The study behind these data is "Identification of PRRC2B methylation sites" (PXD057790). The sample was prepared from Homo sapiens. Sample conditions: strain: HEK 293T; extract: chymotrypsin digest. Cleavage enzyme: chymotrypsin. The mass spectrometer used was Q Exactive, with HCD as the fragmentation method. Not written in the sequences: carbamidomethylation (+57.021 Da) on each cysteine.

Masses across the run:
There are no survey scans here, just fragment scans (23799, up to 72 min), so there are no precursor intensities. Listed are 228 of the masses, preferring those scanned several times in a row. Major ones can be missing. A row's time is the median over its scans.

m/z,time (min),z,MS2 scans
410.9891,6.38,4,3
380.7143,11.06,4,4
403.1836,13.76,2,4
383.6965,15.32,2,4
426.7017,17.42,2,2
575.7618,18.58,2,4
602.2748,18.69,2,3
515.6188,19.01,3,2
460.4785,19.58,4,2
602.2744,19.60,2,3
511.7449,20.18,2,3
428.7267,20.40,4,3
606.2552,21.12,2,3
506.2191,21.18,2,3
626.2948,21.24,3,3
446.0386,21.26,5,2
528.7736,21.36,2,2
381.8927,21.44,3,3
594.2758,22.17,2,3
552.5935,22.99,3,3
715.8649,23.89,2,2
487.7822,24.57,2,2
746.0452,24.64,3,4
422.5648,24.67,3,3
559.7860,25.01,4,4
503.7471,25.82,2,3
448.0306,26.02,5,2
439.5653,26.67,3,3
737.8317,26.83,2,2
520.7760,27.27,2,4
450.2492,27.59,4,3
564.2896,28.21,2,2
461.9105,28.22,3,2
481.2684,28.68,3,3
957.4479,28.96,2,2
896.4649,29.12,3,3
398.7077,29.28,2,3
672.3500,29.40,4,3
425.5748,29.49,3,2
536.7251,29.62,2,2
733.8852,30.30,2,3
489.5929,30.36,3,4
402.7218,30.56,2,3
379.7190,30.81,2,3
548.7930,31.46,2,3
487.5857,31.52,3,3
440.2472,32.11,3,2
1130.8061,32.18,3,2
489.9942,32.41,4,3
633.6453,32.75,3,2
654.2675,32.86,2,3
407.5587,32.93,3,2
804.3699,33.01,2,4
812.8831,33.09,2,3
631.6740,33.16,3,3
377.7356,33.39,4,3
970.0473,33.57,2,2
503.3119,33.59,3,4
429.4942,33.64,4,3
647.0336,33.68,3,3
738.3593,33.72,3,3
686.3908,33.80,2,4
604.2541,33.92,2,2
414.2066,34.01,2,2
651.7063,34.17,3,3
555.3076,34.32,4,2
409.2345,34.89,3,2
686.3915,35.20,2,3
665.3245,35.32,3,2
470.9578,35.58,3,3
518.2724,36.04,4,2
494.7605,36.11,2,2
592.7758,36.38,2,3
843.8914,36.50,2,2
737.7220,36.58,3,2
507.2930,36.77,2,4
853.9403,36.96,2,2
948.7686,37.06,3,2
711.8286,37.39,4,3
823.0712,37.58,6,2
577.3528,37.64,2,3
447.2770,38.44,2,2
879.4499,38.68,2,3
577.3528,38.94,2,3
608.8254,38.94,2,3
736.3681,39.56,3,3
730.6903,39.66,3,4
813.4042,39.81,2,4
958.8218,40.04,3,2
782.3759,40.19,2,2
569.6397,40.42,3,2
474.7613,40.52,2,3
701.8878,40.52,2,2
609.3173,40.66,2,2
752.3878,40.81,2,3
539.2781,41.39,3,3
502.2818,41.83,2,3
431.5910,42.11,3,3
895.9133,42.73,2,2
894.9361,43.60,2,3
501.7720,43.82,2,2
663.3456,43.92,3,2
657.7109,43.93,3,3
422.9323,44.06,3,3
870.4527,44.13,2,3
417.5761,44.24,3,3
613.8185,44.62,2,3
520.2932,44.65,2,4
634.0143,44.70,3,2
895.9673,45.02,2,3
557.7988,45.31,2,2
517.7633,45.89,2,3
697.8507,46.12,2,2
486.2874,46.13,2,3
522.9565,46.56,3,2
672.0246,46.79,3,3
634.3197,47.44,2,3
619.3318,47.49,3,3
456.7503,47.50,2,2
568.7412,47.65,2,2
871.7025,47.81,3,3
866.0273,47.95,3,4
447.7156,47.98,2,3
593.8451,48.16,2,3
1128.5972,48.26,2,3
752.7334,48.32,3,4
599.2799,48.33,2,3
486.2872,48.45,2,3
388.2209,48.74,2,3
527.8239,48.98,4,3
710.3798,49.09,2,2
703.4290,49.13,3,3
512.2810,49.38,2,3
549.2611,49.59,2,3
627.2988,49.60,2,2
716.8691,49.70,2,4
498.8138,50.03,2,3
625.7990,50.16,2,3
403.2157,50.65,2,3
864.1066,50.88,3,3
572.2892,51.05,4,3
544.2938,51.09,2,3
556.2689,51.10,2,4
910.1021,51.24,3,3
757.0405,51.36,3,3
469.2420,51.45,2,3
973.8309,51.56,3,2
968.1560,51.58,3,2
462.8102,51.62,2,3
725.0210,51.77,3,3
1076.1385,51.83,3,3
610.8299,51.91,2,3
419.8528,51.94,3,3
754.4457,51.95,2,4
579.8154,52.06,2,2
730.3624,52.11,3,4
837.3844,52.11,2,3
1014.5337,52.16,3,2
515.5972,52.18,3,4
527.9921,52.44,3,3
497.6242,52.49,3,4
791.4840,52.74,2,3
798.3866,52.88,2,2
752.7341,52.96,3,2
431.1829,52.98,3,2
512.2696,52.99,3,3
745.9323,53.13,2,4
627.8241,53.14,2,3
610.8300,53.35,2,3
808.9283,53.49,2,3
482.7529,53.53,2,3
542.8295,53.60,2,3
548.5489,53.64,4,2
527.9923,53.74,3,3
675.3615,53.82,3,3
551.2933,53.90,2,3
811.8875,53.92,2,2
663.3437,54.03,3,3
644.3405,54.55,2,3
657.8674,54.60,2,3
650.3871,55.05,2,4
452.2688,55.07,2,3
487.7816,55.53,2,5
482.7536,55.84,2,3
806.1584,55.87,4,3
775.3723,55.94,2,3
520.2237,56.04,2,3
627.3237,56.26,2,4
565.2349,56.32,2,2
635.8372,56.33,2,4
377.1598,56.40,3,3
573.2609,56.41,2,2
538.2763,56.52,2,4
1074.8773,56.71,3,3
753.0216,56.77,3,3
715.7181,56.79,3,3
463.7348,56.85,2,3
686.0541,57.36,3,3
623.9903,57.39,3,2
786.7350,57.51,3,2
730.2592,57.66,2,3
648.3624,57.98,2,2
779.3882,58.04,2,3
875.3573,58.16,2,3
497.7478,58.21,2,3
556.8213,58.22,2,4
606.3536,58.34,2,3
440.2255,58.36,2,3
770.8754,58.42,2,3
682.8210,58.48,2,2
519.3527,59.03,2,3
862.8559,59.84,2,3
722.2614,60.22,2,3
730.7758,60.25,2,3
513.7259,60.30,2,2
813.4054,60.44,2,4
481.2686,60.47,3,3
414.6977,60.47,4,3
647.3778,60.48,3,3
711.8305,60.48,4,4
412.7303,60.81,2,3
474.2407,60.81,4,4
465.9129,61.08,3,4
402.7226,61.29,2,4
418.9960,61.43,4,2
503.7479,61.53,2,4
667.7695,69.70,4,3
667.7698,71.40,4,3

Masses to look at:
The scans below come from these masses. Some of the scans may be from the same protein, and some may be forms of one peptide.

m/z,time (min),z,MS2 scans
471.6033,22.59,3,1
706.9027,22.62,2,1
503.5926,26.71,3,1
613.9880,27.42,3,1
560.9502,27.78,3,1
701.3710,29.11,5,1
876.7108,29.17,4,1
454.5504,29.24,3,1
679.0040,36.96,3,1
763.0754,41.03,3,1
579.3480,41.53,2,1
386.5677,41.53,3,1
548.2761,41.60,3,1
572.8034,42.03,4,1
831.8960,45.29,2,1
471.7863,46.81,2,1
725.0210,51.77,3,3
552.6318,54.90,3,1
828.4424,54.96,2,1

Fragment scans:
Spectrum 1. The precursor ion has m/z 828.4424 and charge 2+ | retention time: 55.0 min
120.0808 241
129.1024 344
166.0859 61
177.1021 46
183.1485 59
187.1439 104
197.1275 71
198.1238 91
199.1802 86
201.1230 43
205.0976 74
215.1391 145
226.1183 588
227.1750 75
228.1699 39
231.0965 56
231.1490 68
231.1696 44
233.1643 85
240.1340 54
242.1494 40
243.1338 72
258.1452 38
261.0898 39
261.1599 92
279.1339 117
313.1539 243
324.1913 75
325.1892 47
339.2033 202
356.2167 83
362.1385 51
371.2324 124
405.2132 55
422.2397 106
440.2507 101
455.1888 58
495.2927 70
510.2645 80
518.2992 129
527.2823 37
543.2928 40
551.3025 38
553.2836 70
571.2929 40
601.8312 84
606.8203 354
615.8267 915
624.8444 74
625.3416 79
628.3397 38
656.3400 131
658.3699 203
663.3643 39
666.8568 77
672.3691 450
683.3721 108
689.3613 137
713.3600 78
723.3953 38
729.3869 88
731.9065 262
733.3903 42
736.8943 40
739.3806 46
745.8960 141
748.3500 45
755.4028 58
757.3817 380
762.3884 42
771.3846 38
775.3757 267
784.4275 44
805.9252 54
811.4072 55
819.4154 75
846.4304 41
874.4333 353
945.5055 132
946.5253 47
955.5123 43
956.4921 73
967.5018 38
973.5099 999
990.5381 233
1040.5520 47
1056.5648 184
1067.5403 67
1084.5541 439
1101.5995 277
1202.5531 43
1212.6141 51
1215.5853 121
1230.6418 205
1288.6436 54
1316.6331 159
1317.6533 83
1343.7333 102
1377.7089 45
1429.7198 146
Fragment annotation: imm F (120.0808) | y1 (166.0859) | a2 (177.1021) | b2 (205.0976) | int IE-CO (215.1391) | int VK (228.1699) | int FI-CO (233.1643) | int KE-H2O (240.1340) | int IE (243.1338) | int KE (258.1452) | int FI (261.1599) | y2 (313.1539) | int KEIF (518.2992) | y9^2+ (527.2823) | b10^2+ (551.3025) | b11-H2O^2+ (606.8203) | b11^2+ (615.8267) | b12-H2O^2+ (663.3643) | b12^2+ (672.3691) | y5 (683.3721) | b13-H2O^2+ (736.8943) | b13^2+ (745.8960) | b7 (775.3757) | b8 (874.4333) | b9-H2O (955.5123) | b9-NH3 (956.4921) | b9 (973.5099) | b10 (1101.5995) | b11-H2O (1212.6141) | b11 (1230.6418) | b12 (1343.7333)
Match: GFIERGDVVKEIFF (almost certain, 99%)
Protein: Cold shock domain-containing protein E1 (CSDE1, O75534)

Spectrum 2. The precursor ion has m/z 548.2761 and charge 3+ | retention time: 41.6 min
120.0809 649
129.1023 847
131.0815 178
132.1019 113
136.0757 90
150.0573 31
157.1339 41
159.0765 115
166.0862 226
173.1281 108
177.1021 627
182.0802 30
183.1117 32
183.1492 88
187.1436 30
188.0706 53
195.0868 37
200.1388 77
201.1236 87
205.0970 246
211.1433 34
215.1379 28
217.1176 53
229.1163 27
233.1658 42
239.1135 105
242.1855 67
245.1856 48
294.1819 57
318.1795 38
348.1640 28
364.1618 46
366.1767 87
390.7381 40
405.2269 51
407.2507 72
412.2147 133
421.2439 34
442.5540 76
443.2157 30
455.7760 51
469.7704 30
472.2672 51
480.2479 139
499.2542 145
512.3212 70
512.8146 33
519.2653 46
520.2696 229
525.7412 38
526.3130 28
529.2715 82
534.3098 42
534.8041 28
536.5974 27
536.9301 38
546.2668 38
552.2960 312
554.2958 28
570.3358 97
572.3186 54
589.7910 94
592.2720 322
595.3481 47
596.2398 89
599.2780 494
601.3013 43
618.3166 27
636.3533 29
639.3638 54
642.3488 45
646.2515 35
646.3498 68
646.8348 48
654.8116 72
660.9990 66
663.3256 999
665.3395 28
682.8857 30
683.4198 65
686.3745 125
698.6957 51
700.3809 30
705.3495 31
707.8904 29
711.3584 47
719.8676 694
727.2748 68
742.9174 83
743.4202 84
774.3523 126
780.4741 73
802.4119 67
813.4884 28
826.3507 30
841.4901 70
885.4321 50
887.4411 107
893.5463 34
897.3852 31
Fragment annotation: imm F (120.0809) | y1 (166.0862) | a2 (177.1021) | b2 (205.0970) | int IK (242.1855) | b3 (318.1795) | y6^2+ (412.2147) | y10^3+ (442.5540) | y11^3+ (480.2479) | y8^2+ (519.2653) | y12^3+ (529.2715) | b9^2+ (546.2668) | y4 (552.2960) | y9^2+ (599.2780) | y10-NH3^2+ (654.8116) | y10^2+ (663.3256) | b11-NH3^2+ (665.3395) | y11-NH3^2+ (711.3584) | y11^2+ (719.8676)
Match: GFIKCVDRDVRMF (highly likely, 95%)
Protein: Cold shock domain-containing protein E1 (CSDE1, O75534)

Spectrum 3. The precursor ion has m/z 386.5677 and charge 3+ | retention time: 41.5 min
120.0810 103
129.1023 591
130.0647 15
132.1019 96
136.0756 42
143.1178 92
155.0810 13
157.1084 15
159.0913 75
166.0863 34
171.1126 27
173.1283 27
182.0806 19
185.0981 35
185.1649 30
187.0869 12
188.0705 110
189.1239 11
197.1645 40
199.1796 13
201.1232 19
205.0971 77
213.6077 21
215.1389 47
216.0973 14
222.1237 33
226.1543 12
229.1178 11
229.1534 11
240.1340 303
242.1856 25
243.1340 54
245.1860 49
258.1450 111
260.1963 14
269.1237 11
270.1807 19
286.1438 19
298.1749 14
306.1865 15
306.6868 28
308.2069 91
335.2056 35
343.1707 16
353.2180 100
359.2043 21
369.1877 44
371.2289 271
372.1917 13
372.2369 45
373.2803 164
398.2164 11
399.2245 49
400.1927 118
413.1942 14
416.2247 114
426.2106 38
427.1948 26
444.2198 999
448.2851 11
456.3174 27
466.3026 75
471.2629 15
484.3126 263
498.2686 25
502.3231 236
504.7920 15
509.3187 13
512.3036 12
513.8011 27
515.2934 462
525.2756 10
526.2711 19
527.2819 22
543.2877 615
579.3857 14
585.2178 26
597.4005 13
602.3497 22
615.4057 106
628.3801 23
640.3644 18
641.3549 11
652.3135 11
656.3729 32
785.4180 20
Fragment annotation: y1 (132.1019) | b3-H2O^2+ (185.0981) | b4-H2O^2+ (213.6077) | int IE-CO (215.1389) | int EK-H2O (240.1340) | int KL (242.1856) | int IE (243.1340) | y2 (245.1860) | int EK (258.1450) | b2-NH3 (269.1237) | int GVI (270.1807) | y5^2+ (308.2069) | int IEK-H2O (353.2180) | a3 (359.2043) | b3-H2O (369.1877) | int IEK (371.2289) | y3 (373.2803) | int GVIE (399.2245) | a4 (416.2247) | b4-H2O (426.2106) | b4-NH3 (427.1948) | b4 (444.2198) | y4-H2O (484.3126) | y4 (502.3231) | b9-H2O^2+ (504.7920) | b9^2+ (513.8011) | a5 (515.2934) | b5-H2O (525.2756) | b5 (543.2877) | y5-H2O (597.4005) | y5 (615.4057) | a6 (628.3801) | b6 (656.3729) | b7 (785.4180)
Match: RETGVIEKLL (almost certain, 99%)
Protein: Cold shock domain-containing protein E1 (CSDE1, O75534)

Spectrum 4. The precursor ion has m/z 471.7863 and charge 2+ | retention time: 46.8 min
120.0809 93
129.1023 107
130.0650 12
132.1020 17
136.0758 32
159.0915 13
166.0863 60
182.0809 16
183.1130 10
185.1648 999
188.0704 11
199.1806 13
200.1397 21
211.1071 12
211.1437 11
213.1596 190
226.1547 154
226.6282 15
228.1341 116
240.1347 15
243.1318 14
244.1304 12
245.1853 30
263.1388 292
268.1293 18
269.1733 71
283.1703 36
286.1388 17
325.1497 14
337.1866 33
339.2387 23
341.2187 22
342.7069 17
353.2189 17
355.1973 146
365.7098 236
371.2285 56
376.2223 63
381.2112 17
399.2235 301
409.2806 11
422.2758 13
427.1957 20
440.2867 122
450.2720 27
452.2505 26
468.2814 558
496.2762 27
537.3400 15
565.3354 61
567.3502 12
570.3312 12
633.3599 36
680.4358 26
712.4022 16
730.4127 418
Fragment annotation: imm F (120.0809) | y1 (166.0863) | a2 (185.1648) | b4-NH3^2+ (211.1437) | b2 (213.1596) | int PK (226.1547) | int EL (243.1318) | y2 (263.1388) | int PKE-H2O (337.1866) | int IPK (339.2387) | int KEL-H2O (353.2189) | int PKE (355.1973) | y6^2+ (365.7098) | int KEL (371.2285) | y3 (376.2223) | int IPKE (468.2814) | int PKELP (565.3354) | b5 (567.3502) | y5 (633.3599) | b6 (680.4358) | y6-H2O (712.4022) | y6 (730.4127)
Match: VIPKELPF (almost certain, 99%)
Protein: Cold shock domain-containing protein E1 (CSDE1, O75534)

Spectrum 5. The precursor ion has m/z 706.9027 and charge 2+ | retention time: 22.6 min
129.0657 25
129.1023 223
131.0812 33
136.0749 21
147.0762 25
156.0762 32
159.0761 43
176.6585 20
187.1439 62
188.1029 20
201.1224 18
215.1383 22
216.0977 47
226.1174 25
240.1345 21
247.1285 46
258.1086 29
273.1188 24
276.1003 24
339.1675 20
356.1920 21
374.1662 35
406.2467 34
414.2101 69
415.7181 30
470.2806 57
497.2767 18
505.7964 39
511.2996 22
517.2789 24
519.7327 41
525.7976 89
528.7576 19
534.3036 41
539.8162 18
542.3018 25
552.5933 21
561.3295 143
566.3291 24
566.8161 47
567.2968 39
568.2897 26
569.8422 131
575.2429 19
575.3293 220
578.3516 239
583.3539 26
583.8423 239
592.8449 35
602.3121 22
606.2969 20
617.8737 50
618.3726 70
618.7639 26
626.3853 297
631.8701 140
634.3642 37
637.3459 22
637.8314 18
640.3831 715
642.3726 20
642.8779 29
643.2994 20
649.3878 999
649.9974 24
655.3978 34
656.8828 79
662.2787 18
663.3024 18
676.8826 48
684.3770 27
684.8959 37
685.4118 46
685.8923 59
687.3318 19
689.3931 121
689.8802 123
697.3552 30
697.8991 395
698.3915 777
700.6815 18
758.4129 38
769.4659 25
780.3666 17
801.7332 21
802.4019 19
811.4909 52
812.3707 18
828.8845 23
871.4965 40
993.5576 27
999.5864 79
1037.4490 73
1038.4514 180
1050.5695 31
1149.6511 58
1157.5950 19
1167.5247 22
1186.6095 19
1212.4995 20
Fragment annotation: b2 (129.0657) | y2 (247.1285) | b3 (258.1086) | int QAGV (356.1920) | b7^2+ (406.2467) | b4 (414.2101) | b8^2+ (470.2806) | b9-NH3^2+ (497.2767) | b9^2+ (505.7964) | b10-NH3^2+ (525.7976) | b10^2+ (534.3036) | b5 (542.3018) | y10-NH3^2+ (569.8422) | b11-NH3^2+ (575.3293) | y10^2+ (578.3516) | b11^2+ (583.8423) | y6 (602.3121) | b12-NH3^2+ (631.8701) | y11-NH3^2+ (634.3642) | b12^2+ (640.3831) | y11^2+ (642.8779) | b6 (655.3978) | parent-H2O^2+ (697.8991) | parent-NH3^2+ (698.3915) | y7 (758.4129) | b7 (811.4909) | y8 (871.4965) | b9-NH3 (993.5576) | y9 (999.5864) | b10-NH3 (1050.5695) | b11-NH3 (1149.6511)
Match: GAERKIRQAGVID (almost certain, 99%)
Protein: Cold shock domain-containing protein E1 (CSDE1, O75534)

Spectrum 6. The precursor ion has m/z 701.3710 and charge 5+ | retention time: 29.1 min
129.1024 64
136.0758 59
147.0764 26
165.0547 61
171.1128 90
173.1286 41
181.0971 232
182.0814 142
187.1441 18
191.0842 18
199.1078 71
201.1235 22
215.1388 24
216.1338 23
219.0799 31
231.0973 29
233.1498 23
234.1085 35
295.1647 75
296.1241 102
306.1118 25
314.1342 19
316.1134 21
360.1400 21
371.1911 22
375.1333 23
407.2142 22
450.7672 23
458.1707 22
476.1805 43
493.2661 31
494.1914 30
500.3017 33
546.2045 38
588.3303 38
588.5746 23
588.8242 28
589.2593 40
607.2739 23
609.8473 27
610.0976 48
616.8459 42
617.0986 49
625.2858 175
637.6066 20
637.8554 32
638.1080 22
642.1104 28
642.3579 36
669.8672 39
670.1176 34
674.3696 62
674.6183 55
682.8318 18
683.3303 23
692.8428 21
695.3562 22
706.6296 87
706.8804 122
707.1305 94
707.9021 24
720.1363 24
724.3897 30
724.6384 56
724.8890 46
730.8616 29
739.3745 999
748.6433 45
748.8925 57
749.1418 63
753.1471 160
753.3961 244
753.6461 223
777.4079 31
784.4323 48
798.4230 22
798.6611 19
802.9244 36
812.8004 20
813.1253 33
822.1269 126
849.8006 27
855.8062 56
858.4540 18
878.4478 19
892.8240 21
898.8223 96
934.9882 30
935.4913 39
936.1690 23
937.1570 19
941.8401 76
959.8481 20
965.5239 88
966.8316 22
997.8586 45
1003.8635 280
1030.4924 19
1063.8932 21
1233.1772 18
Fragment annotation: imm Y (136.0758) | a2 (173.1286) | y1 (182.0814) | b2 (201.1235) | y2 (295.1647) | int DPT-H2O (296.1241) | int DPT (314.1342) | int EAD (316.1134) | int TEE (360.1400) | b9^2+ (450.7672) | y4 (493.2661) | b10^2+ (500.3017) | b14^2+ (707.9021) | y20^3+ (739.3745) | b23^3+ (784.4323) | b24^3+ (822.1269) | b25^3+ (855.8062) | b26^3+ (898.8223) | b27^3+ (941.8401) | b28^3+ (965.5239) | b29^3+ (1003.8635)
Match: SLSKGKGNKVSAEKVNKTHSVNGITEEADPTIY isolated at M+1 (more likely than not, 80%); alternatively SLSKGKGNKVSAEKVNKTHSVN(+0.98)GITEEADPTIY (less likely, 5%)
A deamidated peptide is hard to tell from a heavier isotope of the unmodified one.
Protein: Cold shock domain-containing protein E1 (CSDE1, O75534)

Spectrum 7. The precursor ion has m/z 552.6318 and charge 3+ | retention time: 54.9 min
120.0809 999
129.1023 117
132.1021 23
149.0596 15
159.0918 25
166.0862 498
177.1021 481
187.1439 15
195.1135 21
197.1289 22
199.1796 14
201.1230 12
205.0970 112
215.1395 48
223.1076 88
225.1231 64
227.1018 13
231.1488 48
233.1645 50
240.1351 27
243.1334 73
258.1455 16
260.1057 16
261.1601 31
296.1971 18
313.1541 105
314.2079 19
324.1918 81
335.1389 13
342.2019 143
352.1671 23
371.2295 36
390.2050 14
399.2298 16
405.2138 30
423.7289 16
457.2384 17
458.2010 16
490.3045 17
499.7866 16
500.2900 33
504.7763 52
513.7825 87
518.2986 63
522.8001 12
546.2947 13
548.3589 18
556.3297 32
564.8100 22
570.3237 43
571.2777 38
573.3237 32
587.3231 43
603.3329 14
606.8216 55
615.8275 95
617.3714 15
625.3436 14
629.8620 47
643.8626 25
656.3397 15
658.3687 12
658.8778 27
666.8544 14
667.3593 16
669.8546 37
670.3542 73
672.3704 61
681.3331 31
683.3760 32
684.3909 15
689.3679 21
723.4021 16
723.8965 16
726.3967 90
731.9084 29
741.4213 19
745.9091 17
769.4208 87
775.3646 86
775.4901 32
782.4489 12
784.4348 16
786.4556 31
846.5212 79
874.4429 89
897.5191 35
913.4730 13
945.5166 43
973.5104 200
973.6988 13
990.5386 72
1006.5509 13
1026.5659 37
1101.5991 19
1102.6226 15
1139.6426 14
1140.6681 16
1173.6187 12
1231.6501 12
Same neutral mass as scan 1, at another charge and at about the same time. Recurring here: scan 1's b9, b10, b11^2+, b12^2+, b13^2+, y1, y2 and y5.
Fragment annotation: imm F (120.0809) | y1 (166.0862) | a2 (177.1021) | b2 (205.0970) | int IE-CO (215.1395) | int IE-H2O (225.1231) | int FI-CO (233.1645) | int KE-H2O (240.1351) | int IE (243.1334) | int KE (258.1455) | int FI (261.1601) | y2 (313.1541) | int KEI (371.2295) | int FIE (390.2050) | int ERGD (458.2010) | int KEIF (518.2986) | b11-H2O^2+ (606.8216) | b11^2+ (615.8275) | y11^2+ (669.8546) | b12^2+ (672.3704) | y5 (683.3760) | y12^2+ (726.3967) | b13^2+ (745.9091) | b7 (775.3646) | y6 (782.4489) | b8 (874.4429) | a9 (945.5166) | b9 (973.5104) | b10 (1101.5991)
Match: GFIERGDVVKEIFF (almost certain, 99%)
Protein: Cold shock domain-containing protein E1 (CSDE1, O75534)

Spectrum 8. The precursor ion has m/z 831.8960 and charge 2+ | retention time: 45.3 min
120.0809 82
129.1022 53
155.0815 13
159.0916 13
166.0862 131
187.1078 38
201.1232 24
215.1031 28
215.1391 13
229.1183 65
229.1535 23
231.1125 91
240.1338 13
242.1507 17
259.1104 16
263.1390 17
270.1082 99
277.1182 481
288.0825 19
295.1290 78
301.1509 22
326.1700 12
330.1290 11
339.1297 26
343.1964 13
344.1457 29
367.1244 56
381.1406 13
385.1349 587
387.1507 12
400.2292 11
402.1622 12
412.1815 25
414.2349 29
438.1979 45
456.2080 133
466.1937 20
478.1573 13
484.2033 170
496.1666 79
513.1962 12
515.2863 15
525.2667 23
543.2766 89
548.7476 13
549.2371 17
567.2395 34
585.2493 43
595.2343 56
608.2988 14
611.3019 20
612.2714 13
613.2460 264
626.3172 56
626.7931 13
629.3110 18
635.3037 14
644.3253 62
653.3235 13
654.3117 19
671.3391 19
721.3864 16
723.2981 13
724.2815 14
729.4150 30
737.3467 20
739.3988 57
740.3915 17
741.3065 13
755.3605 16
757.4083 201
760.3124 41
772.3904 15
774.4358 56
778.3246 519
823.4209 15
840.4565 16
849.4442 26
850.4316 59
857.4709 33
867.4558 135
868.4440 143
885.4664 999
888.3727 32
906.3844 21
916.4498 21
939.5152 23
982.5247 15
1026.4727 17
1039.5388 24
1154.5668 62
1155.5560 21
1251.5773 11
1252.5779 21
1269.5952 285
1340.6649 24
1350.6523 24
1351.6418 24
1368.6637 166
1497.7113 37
Fragment annotation: imm F (120.0809) | int PG (155.0815) | y1 (166.0862) | int DV-CO (187.1078) | int DL-CO (201.1232) | int DV (215.1031) | int TL (215.1391) | int DL (229.1183) | int LQ (242.1507) | int PGD (270.1082) | y2-H2O (277.1182) | int GDD (288.0825) | y2 (295.1290) | b3 (301.1509) | int DDV (330.1290) | int TLQ (343.1964) | int DVE (344.1457) | int PGDD (385.1349) | int GDDV (387.1507) | b4 (414.2349) | int PGDDV (484.2033) | a5 (515.2863) | b5-H2O (525.2667) | b5 (543.2766) | int PGDDVE (613.2460) | b6-H2O (626.3172) | b12-NH3^2+ (626.7931) | b12^2+ (635.3037) | b6 (644.3253) | a7 (729.4150) | b7-H2O (739.3988) | b7 (757.4083) | y7-H2O (760.3124) | y7 (778.3246) | a8 (857.4709) | b8-H2O (867.4558) | b8-NH3 (868.4440) | b8 (885.4664) | y8-H2O (888.3727) | y8 (906.3844) | b9 (982.5247) | b10 (1039.5388) | b11 (1154.5668) | b12-H2O (1251.5773) | b12-NH3 (1252.5779) | b12 (1269.5952) | a13 (1340.6649) | b13-H2O (1350.6523) | b13-NH3 (1351.6418) | b13 (1368.6637) | b14 (1497.7113)
Match: KGDLETLQPGDDVEF (almost certain, 99%)
Protein: Cold shock domain-containing protein E1 (CSDE1, O75534)

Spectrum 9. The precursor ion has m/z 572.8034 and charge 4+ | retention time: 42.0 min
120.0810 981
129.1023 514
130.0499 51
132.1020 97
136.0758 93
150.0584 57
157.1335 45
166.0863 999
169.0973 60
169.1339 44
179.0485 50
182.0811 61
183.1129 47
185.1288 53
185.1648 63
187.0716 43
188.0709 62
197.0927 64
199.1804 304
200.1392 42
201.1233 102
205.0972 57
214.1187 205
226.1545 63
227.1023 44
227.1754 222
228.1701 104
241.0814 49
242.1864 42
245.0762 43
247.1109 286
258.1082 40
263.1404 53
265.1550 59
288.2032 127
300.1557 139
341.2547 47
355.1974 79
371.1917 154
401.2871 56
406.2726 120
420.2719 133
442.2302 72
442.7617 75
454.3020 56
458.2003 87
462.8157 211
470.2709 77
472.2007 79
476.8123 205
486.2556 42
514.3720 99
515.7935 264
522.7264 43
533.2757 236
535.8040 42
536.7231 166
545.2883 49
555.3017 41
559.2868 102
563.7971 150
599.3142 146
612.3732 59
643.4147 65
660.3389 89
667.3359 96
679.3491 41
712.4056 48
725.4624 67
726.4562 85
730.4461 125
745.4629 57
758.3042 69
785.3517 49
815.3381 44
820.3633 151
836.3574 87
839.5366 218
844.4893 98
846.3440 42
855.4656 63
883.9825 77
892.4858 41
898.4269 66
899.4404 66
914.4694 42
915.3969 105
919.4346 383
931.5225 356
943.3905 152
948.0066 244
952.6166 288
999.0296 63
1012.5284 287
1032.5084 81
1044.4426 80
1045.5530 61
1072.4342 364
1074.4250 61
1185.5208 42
Fragment annotation: imm F (120.0810) | y1 (166.0863) | b2 (228.1701) | y2 (265.1550) | b3 (341.2547) | int QEI (371.1917) | b7^2+ (420.2719) | b8^2+ (476.8123) | b6 (726.4562) | b7 (839.5366) | b14^2+ (855.4656) | b15^2+ (883.9825) | b16^2+ (948.0066) | b8 (952.6166) | b17^2+ (1012.5284)
Match: VKIKQEILPEERMN(+0.98)GQEVF (highly likely, 90%)
Protein: a variant or close relative of Cold shock domain-containing protein E1 (CSDE1, O75534)

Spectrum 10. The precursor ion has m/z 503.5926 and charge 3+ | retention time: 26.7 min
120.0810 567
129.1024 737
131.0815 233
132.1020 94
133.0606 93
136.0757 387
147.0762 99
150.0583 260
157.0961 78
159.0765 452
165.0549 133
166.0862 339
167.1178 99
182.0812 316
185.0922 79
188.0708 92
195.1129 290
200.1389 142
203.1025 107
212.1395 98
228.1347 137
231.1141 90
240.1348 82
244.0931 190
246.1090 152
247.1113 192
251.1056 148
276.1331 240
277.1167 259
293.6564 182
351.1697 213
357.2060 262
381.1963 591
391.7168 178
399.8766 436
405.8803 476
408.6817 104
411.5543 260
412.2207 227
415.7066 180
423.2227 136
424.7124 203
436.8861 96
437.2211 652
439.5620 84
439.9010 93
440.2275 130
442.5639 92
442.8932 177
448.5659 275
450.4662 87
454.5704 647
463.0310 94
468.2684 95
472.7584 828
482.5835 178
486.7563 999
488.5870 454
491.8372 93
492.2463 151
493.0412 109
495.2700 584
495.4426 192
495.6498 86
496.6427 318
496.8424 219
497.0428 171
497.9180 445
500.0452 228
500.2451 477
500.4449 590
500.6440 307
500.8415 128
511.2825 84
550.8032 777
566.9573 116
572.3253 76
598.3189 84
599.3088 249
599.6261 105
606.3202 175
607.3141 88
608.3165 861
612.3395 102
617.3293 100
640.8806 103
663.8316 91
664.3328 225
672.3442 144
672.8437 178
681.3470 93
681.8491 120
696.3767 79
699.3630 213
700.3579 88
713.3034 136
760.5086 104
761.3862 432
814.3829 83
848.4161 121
Fragment annotation: imm F (120.0810) | y1 (166.0862) | y2-H2O (276.1331) | y2-NH3 (277.1167) | b6^2+ (357.2060) | b7^2+ (437.2211) | b4-NH3 (468.2684) | b8^2+ (486.7563) | parent-NH3^3+ (497.9180) | b9^2+ (550.8032) | b10-H2O^2+ (599.3088) | b10^2+ (608.3165) | b11-NH3^2+ (663.8316) | b11^2+ (672.3442) | b11^2+ iso1 (672.8437) | b6-NH3 (696.3767)
Match: RRATVECVKDQF (highly likely, 95%)
Protein: Cold shock domain-containing protein E1 (CSDE1, O75534)

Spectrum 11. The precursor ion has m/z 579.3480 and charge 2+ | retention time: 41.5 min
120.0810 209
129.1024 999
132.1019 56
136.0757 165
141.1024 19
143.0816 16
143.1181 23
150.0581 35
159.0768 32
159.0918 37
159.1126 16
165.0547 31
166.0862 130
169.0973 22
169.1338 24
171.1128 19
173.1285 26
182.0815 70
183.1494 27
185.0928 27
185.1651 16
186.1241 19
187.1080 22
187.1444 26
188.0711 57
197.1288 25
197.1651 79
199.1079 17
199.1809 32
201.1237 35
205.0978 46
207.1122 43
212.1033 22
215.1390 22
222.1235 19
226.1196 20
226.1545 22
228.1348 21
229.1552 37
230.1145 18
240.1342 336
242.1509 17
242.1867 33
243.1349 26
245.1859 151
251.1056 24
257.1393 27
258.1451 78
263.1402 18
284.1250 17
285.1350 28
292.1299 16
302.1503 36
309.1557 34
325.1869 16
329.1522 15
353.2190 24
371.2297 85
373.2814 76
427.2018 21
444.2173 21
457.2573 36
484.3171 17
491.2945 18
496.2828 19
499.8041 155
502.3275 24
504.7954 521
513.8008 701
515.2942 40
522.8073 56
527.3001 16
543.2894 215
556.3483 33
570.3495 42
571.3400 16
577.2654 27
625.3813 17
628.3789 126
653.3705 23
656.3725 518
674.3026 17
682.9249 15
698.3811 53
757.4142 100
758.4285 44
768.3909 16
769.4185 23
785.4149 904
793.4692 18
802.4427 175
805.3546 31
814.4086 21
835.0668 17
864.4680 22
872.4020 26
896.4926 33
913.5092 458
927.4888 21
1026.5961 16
Same neutral mass as scan 3, at another charge and at about the same time. Recurring here: scan 3's b5, b6, b7, b9^2+, y1, y2, y3 and y4.
Fragment annotation: y1 (132.1019) | int TG (159.0768) | int IE-CO (215.1390) | int EK-H2O (240.1342) | int KL (242.1867) | int IE (243.1349) | y2 (245.1859) | int EK (258.1451) | b5-H2O^2+ (263.1402) | int IEK-H2O (353.2190) | int IEK (371.2297) | y3 (373.2814) | b4 (444.2173) | b8^2+ (457.2573) | y4-H2O (484.3171) | y4 (502.3275) | b9-H2O^2+ (504.7954) | b9^2+ (513.8008) | a5 (515.2942) | b5 (543.2894) | a6 (628.3789) | b6 (656.3725) | b7-NH3 (768.3909) | b7 (785.4149) | b8 (913.5092) | b9 (1026.5961)
Match: RETGVIEKLL (almost certain, 99%)
Protein: Cold shock domain-containing protein E1 (CSDE1, O75534)

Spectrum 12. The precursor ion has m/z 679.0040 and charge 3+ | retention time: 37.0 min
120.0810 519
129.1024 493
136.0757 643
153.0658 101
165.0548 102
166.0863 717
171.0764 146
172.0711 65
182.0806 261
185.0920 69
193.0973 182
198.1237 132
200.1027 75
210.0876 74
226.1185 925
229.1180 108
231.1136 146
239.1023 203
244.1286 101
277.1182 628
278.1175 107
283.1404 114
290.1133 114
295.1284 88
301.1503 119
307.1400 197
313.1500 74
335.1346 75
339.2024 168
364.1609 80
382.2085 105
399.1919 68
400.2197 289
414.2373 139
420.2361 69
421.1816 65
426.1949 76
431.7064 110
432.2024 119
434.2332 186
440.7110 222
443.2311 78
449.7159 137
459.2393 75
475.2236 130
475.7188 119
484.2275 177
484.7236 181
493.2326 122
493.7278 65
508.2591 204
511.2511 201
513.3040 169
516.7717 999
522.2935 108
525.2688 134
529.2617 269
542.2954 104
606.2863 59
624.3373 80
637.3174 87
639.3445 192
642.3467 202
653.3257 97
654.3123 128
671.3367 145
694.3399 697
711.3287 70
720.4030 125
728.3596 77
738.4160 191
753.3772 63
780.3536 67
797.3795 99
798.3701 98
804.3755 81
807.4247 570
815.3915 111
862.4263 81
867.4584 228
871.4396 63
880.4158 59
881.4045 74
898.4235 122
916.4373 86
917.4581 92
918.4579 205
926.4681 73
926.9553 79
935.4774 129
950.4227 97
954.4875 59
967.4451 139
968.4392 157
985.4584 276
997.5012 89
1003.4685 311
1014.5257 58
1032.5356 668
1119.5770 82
Fragment annotation: imm F (120.0810) | y1 (166.0863) | int SP (185.0920) | int PQ-CO (198.1237) | b2 (200.1027) | int PQ (226.1185) | int VE (229.1180) | int KD (244.1286) | y2-H2O (277.1182) | y2 (295.1284) | int GDK (301.1503) | int SPQ (313.1500) | int PQI (339.2024) | b8-H2O^2+ (399.1919) | int GDKV (400.2197) | int AKDV (414.2373) | b4-NH3 (426.1949) | b9-H2O^2+ (449.7159) | y8-H2O^2+ (459.2393) | b10-H2O^2+ (493.2326) | b10-NH3^2+ (493.7278) | y9-NH3^2+ (508.2591) | int PQIGD (511.2511) | y9^2+ (516.7717) | y4 (522.2935) | b5-NH3 (525.2688) | b5 (542.2954) | b12-NH3^2+ (606.2863) | y5 (637.3174) | int PQIGDK (639.3445) | b6-H2O (653.3257) | b6-NH3 (654.3123) | b6 (671.3367) | y6 (694.3399) | b7-NH3 (711.3287) | b7 (728.3596) | b8-H2O (797.3795) | b8-NH3 (798.3701) | y7 (807.4247) | b8 (815.3915) | b17-NH3^2+ (862.4263) | b9-H2O (898.4235) | b9 (916.4373) | y17^2+ (918.4579) | b18-H2O^2+ (926.4681) | b18-NH3^2+ (926.9553) | y8 (935.4774) | b10-H2O (985.4584) | b10 (1003.4685) | y9-H2O (1014.5257) | y9 (1032.5356) | y10 (1119.5770)
Match: QAKDVEGSTSPQIGDKVEF (almost certain, 99%)
Protein: Cold shock domain-containing protein E1 (CSDE1, O75534)

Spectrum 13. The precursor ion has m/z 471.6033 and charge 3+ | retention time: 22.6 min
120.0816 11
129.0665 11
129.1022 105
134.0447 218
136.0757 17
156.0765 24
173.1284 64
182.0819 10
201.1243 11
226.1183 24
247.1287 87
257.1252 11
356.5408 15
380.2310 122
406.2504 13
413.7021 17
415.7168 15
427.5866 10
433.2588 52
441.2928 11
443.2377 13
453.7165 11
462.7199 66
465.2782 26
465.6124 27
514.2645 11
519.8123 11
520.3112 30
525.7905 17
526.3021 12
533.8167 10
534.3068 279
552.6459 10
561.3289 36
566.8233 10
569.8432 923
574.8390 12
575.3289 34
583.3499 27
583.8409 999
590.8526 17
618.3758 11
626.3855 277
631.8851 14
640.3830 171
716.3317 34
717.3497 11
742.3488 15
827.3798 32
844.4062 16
Same neutral mass as scan 5, in a different charge state and at about the same time. The peaks in common include scan 5's b2, b7^2+, b10^2+, b11^2+, b12^2+ and y2.
Fragment annotation: b2 (129.0665) | y1 (134.0447) | y2 (247.1287) | int QAG (257.1252) | b7^2+ (406.2504) | b10-NH3^2+ (525.7905) | b10^2+ (534.3068) | y10-NH3^2+ (569.8432) | b11-H2O^2+ (574.8390) | b11-NH3^2+ (575.3289) | b11^2+ (583.8409) | b12^2+ (640.3830)
Match: GAERKIRQAGVID (highly likely, 90%)
Protein: Cold shock domain-containing protein E1 (CSDE1, O75534)

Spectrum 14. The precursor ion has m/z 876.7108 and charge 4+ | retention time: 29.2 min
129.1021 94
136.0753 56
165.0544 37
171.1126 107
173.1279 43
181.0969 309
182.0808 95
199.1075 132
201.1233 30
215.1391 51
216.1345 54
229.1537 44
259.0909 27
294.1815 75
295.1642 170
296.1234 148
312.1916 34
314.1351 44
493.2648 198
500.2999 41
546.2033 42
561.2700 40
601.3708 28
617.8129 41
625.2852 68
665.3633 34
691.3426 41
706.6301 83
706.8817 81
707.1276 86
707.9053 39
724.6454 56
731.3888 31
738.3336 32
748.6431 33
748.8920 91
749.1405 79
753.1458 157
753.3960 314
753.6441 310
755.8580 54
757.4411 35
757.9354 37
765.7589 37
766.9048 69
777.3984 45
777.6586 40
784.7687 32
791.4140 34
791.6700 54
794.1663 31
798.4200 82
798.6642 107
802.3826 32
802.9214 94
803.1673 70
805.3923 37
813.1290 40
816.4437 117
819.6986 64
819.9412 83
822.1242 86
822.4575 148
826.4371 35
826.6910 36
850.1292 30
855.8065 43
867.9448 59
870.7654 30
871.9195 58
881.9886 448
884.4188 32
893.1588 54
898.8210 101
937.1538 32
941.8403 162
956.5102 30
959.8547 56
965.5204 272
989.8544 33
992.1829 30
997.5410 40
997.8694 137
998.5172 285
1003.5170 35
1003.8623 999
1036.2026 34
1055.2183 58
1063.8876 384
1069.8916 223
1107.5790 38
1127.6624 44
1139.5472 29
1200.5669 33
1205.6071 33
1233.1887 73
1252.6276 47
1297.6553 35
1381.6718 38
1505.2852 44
Fragment annotation: imm Y (136.0753) | a2 (173.1279) | y1 (182.0808) | b2 (201.1233) | int PTI-H2O (294.1815) | y2 (295.1642) | int DPT-H2O (296.1234) | int PTI (312.1916) | int DPT (314.1351) | y4 (493.2648) | b10^2+ (500.2999) | b6 (601.3708) | b19^3+ (665.3633) | b14^2+ (707.9053) | b15^2+ (757.4411) | b24^3+ (822.1242) | b24^3+ iso1 (822.4575) | b25^3+ (855.8065) | b26^3+ (898.8210) | b27^3+ (941.8403) | b28^3+ (965.5204) | b19^2+ (997.5410) | b29^3+ (1003.8623) | b30^3+ (1036.2026) | b31^3+ (1069.8916) | b32^3+ (1107.5790) | b29^2+ (1505.2852)
Match: SLSKGKGNKVSAEKVNKTHSVNGITEEADPTIY isolated at M+2 (more likely than not, 80%); alternatively SLSKGKGNKVSAEKVNKTHSVN(+0.98)GITEEADPTIY isolated at M+1 (less likely, 10%)
A deamidated peptide is hard to tell from a heavier isotope of the unmodified one.
Protein: Cold shock domain-containing protein E1 (CSDE1, O75534)

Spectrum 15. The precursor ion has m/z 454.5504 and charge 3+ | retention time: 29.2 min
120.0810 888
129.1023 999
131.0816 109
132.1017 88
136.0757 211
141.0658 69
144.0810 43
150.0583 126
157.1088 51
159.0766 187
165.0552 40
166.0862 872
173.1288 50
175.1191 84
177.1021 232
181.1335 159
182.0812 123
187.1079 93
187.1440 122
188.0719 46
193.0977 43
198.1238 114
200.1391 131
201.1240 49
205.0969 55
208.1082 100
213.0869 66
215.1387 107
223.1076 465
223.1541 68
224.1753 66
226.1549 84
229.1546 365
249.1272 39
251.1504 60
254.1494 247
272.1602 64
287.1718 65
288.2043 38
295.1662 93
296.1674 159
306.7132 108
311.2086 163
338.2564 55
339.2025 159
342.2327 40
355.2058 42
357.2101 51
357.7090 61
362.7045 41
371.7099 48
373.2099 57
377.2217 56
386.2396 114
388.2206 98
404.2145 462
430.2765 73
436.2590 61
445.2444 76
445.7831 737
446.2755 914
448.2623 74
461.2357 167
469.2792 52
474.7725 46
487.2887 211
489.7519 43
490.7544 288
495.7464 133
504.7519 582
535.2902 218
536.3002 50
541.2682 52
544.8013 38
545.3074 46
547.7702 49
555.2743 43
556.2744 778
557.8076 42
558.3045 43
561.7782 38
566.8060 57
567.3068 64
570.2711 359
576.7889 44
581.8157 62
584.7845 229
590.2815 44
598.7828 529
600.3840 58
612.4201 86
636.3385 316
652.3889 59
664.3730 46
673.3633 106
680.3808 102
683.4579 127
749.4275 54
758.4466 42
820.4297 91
Fragment annotation: imm F (120.0810) | y1 (166.0862) | y2-H2O (205.0969) | y2 (223.1076) | b7^2+ (404.2145) | b8^2+ (461.2357) | b9-H2O^2+ (495.7464) | b9^2+ (504.7519) | b10^2+ (570.2711) | b11^2+ (598.7828)
Match: RQPRGPDNSMGF (highly likely, 90%)
Protein: Cold shock domain-containing protein E1 (CSDE1, O75534)

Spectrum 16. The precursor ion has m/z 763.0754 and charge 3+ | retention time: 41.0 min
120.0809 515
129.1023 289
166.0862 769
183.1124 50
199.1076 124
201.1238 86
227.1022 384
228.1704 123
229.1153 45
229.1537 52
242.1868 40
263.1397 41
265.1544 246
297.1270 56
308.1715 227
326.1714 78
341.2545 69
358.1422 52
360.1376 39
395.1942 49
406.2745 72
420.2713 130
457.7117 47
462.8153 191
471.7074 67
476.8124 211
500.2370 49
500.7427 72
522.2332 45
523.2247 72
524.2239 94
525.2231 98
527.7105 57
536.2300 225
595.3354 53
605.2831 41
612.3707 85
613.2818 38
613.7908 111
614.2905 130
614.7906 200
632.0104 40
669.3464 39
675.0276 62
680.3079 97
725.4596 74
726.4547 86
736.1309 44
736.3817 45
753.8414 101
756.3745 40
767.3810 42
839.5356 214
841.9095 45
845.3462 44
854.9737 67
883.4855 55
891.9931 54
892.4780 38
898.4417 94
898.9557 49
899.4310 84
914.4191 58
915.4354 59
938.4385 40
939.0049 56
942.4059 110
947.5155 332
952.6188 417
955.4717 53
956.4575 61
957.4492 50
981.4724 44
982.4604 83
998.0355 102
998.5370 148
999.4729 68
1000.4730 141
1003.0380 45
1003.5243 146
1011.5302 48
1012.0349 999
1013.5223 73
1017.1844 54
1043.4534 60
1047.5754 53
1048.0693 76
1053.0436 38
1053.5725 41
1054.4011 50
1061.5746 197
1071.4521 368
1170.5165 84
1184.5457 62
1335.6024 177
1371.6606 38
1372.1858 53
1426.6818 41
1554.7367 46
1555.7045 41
Relative to scan 9, the neutral mass is about 0.98 Da lighter. Recurring here: scan 9's b3, b6, b7, b7^2+, b8, b8^2+, y1 and y2. Shifted by that mass, divided by the ion's charge: that scan's b14^2+ to 854.9737, b15^2+ to 883.4855, b16^2+ to 947.5155, b17^2+ to 1012.0349.
Fragment annotation: imm F (120.0809) | y1 (166.0862) | int PE-CO (199.1076) | int PE (227.1022) | b2 (228.1704) | int KI (242.1868) | y2 (265.1544) | b3 (341.2545) | b7^2+ (420.2713) | b8^2+ (476.8124) | b6 (726.4547) | b7 (839.5356) | b14^2+ (854.9737) | b15^2+ (883.4855) | b16-NH3^2+ (939.0049) | b16^2+ (947.5155) | b8 (952.6188) | b17-H2O^2+ (1003.0380) | b17-NH3^2+ (1003.5243) | b17^2+ (1012.0349) | b18^2+ (1061.5746) | y11 (1335.6024)
Match: VKIKQEILPEERMNGQEVF (almost certain, 99%)
Protein: a variant or close relative of Cold shock domain-containing protein E1 (CSDE1, O75534)

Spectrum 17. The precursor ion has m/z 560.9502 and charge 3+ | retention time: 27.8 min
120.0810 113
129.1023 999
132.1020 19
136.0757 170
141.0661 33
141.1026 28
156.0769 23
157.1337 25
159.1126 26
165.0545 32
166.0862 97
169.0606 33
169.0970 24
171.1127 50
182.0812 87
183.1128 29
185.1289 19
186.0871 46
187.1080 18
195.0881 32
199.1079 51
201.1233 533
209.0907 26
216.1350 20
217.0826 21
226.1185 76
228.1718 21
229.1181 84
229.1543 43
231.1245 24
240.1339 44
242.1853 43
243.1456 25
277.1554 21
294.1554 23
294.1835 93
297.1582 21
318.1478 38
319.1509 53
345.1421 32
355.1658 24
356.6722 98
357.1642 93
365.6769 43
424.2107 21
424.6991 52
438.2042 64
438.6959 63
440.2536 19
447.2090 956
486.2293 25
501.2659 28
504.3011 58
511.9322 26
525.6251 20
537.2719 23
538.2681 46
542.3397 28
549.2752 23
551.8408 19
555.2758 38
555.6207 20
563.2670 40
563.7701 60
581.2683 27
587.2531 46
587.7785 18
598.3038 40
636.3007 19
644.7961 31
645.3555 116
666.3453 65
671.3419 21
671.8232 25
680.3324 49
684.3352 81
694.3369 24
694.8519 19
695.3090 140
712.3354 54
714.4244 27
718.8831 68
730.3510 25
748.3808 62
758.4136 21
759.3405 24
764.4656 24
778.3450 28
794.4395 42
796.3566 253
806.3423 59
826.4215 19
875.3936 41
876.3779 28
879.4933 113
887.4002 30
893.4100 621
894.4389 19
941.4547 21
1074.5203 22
Fragment annotation: imm F (120.0810) | y1 (166.0862) | b2-NH3 (169.0606) | b2 (186.0871) | y2-NH3 (277.1554) | y2 (294.1835) | b3-NH3 (297.1582) | b5 (486.2293) | y14^3+ (537.2719) | parent-NH3^3+ (555.2758) | y10^2+ (598.3038) | b12^2+ (644.7961) | y6 (666.3453) | y12^2+ (684.3352) | b13^2+ (694.3369) | y13^2+ (748.3808) | b7 (759.3405) | y7 (794.4395) | b8 (887.4002)
Match: ANKGDCLQKGESVKF (highly likely, 90%)
Protein: Cold shock domain-containing protein E1 (CSDE1, O75534)

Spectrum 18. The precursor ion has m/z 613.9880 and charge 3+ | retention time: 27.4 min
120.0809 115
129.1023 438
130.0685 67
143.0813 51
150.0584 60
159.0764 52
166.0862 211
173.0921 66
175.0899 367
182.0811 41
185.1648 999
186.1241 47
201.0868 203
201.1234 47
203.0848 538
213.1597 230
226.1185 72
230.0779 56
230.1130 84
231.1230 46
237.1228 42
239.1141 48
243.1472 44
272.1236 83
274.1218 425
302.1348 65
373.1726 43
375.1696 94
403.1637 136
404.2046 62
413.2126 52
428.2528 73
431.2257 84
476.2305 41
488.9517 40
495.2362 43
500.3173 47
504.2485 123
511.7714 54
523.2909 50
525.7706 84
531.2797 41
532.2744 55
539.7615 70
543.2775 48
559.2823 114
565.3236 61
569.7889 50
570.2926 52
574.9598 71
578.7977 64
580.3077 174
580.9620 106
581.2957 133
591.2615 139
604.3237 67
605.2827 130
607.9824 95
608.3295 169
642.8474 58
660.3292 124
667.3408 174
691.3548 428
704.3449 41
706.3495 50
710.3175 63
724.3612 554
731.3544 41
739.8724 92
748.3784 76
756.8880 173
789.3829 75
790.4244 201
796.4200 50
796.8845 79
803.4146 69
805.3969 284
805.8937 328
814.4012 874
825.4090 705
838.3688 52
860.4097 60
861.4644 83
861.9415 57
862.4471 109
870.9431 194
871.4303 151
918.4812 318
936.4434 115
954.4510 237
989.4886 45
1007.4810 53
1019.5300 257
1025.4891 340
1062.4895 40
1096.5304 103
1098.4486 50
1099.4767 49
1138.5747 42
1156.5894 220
Fragment annotation: y1 (150.0584) | int TG (159.0764) | a2 (185.1648) | b2 (213.1597) | int DN (230.0779) | int TGA (230.1130) | int HT (239.1141) | int NK (243.1472) | b10^2+ (525.7706) | y11-H2O^2+ (569.7889) | y11-H2O^2+ iso1 (570.2926) | y11^2+ (578.7977) | y16^3+ (580.9620) | y16^3+ iso1 (581.2957) | y5 (604.3237) | parent-H2O^3+ (607.9824) | y12^2+ (642.8474) | b6-NH3 (667.3408) | y6 (691.3548) | y14-NH3^2+ (748.3784) | y14^2+ (756.8880) | y7 (790.4244) | b7-H2O (803.4146) | y15-H2O^2+ (805.3969) | y15-NH3^2+ (805.8937) | y15^2+ (814.4012) | y8 (861.4644) | y16-H2O^2+ (861.9415) | y16-H2O^2+ iso1 (862.4471) | y16^2+ (870.9431) | y9 (918.4812) | y10 (1019.5300) | y11-H2O (1138.5747) | y11 (1156.5894)
Match: VIDNNKHTGAVSARNIM (almost certain, 99%)
Protein: Cold shock domain-containing protein E1 (CSDE1, O75534)

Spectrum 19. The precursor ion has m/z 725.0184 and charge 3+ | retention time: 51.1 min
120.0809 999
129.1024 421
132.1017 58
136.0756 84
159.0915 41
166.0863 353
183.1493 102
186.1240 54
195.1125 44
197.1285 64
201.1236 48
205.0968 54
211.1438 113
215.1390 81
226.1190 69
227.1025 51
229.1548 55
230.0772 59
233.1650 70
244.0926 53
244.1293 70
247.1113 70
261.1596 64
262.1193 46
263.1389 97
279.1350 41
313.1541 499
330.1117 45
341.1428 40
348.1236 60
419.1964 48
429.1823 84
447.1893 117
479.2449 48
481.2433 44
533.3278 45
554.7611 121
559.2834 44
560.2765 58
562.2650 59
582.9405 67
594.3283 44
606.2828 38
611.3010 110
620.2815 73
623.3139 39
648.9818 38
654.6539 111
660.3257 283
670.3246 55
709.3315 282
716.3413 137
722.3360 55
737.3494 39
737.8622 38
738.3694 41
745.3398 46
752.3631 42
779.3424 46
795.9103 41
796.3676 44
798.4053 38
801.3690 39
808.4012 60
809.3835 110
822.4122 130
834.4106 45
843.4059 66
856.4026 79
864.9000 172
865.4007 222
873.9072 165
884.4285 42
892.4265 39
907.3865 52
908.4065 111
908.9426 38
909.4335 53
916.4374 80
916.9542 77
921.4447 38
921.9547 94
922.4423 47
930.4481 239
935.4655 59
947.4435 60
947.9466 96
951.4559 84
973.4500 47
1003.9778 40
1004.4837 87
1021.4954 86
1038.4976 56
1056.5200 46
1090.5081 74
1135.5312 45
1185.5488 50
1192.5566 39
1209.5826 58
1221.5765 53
Fragment annotation: imm F (120.0809) | y1 (166.0863) | int FG (205.0968) | b2-H2O (226.1190) | b2-NH3 (227.1025) | int DN (230.0772) | int FI-CO (233.1650) | b2 (244.1293) | int FI (261.1596) | int NF (262.1193) | y2 (313.1541) | b3-NH3 (341.1428) | b5 (562.2650) | y10^2+ (611.3010) | b6 (709.3315) | b13^2+ (745.3398) | y6 (798.4053) | b14^2+ (809.3835) | b7 (822.4122) | y14^2+ (834.4106) | b15-H2O^2+ (864.9000) | b15-NH3^2+ (865.4007) | b15^2+ (873.9072) | b16-H2O^2+ (921.4447) | b16-H2O^2+ iso1 (921.9547) | b16^2+ (930.4481) | y7 (935.4655) | b8 (951.4559) | b17^2+ (1003.9778) | b17^2+ iso1 (1004.4837) | y10 (1221.5765)
Match: KDNFGFIETANHDKEIFF isolated at M+1 (almost certain, 99%)
Protein: Cold shock domain-containing protein E1 (CSDE1, O75534)

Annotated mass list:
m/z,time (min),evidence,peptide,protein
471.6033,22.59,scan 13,GAERKIRQAGVID,CSDE1
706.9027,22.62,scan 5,GAERKIRQAGVID,CSDE1
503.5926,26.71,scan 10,RRATVECVKDQF,CSDE1
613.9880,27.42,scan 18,VIDNNKHTGAVSARNIM,CSDE1
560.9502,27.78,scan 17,ANKGDCLQKGESVKF,CSDE1
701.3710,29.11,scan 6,SLSKGKGNKVSAEKVNKTHSVNGITEEADPTIY isolated at M+1 (uncertain),CSDE1
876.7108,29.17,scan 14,SLSKGKGNKVSAEKVNKTHSVNGITEEADPTIY isolated at M+2 (uncertain),CSDE1
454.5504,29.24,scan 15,RQPRGPDNSMGF,CSDE1
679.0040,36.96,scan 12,QAKDVEGSTSPQIGDKVEF,CSDE1
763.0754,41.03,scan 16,VKIKQEILPEERMNGQEVF,a variant or close relative of CSDE1
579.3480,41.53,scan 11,RETGVIEKLL,CSDE1
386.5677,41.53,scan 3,RETGVIEKLL,CSDE1
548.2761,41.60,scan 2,GFIKCVDRDVRMF,CSDE1
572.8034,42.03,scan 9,VKIKQEILPEERMN(+0.98)GQEVF,a variant or close relative of CSDE1
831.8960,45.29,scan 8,KGDLETLQPGDDVEF,CSDE1
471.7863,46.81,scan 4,VIPKELPF,CSDE1
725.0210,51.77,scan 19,KDNFGFIETANHDKEIFF isolated at M+1,CSDE1
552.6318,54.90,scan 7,GFIERGDVVKEIFF,CSDE1
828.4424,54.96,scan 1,GFIERGDVVKEIFF,CSDE1

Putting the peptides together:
- Scans 1, 2, 3, 4, 5, 6, 7, 8, 9, 10, 11, 12, 13, 14, 15, 16, 17, 18 and 19: 14 peptides of Cold shock domain-containing protein E1 (CSDE1, O75534) or of its close relatives.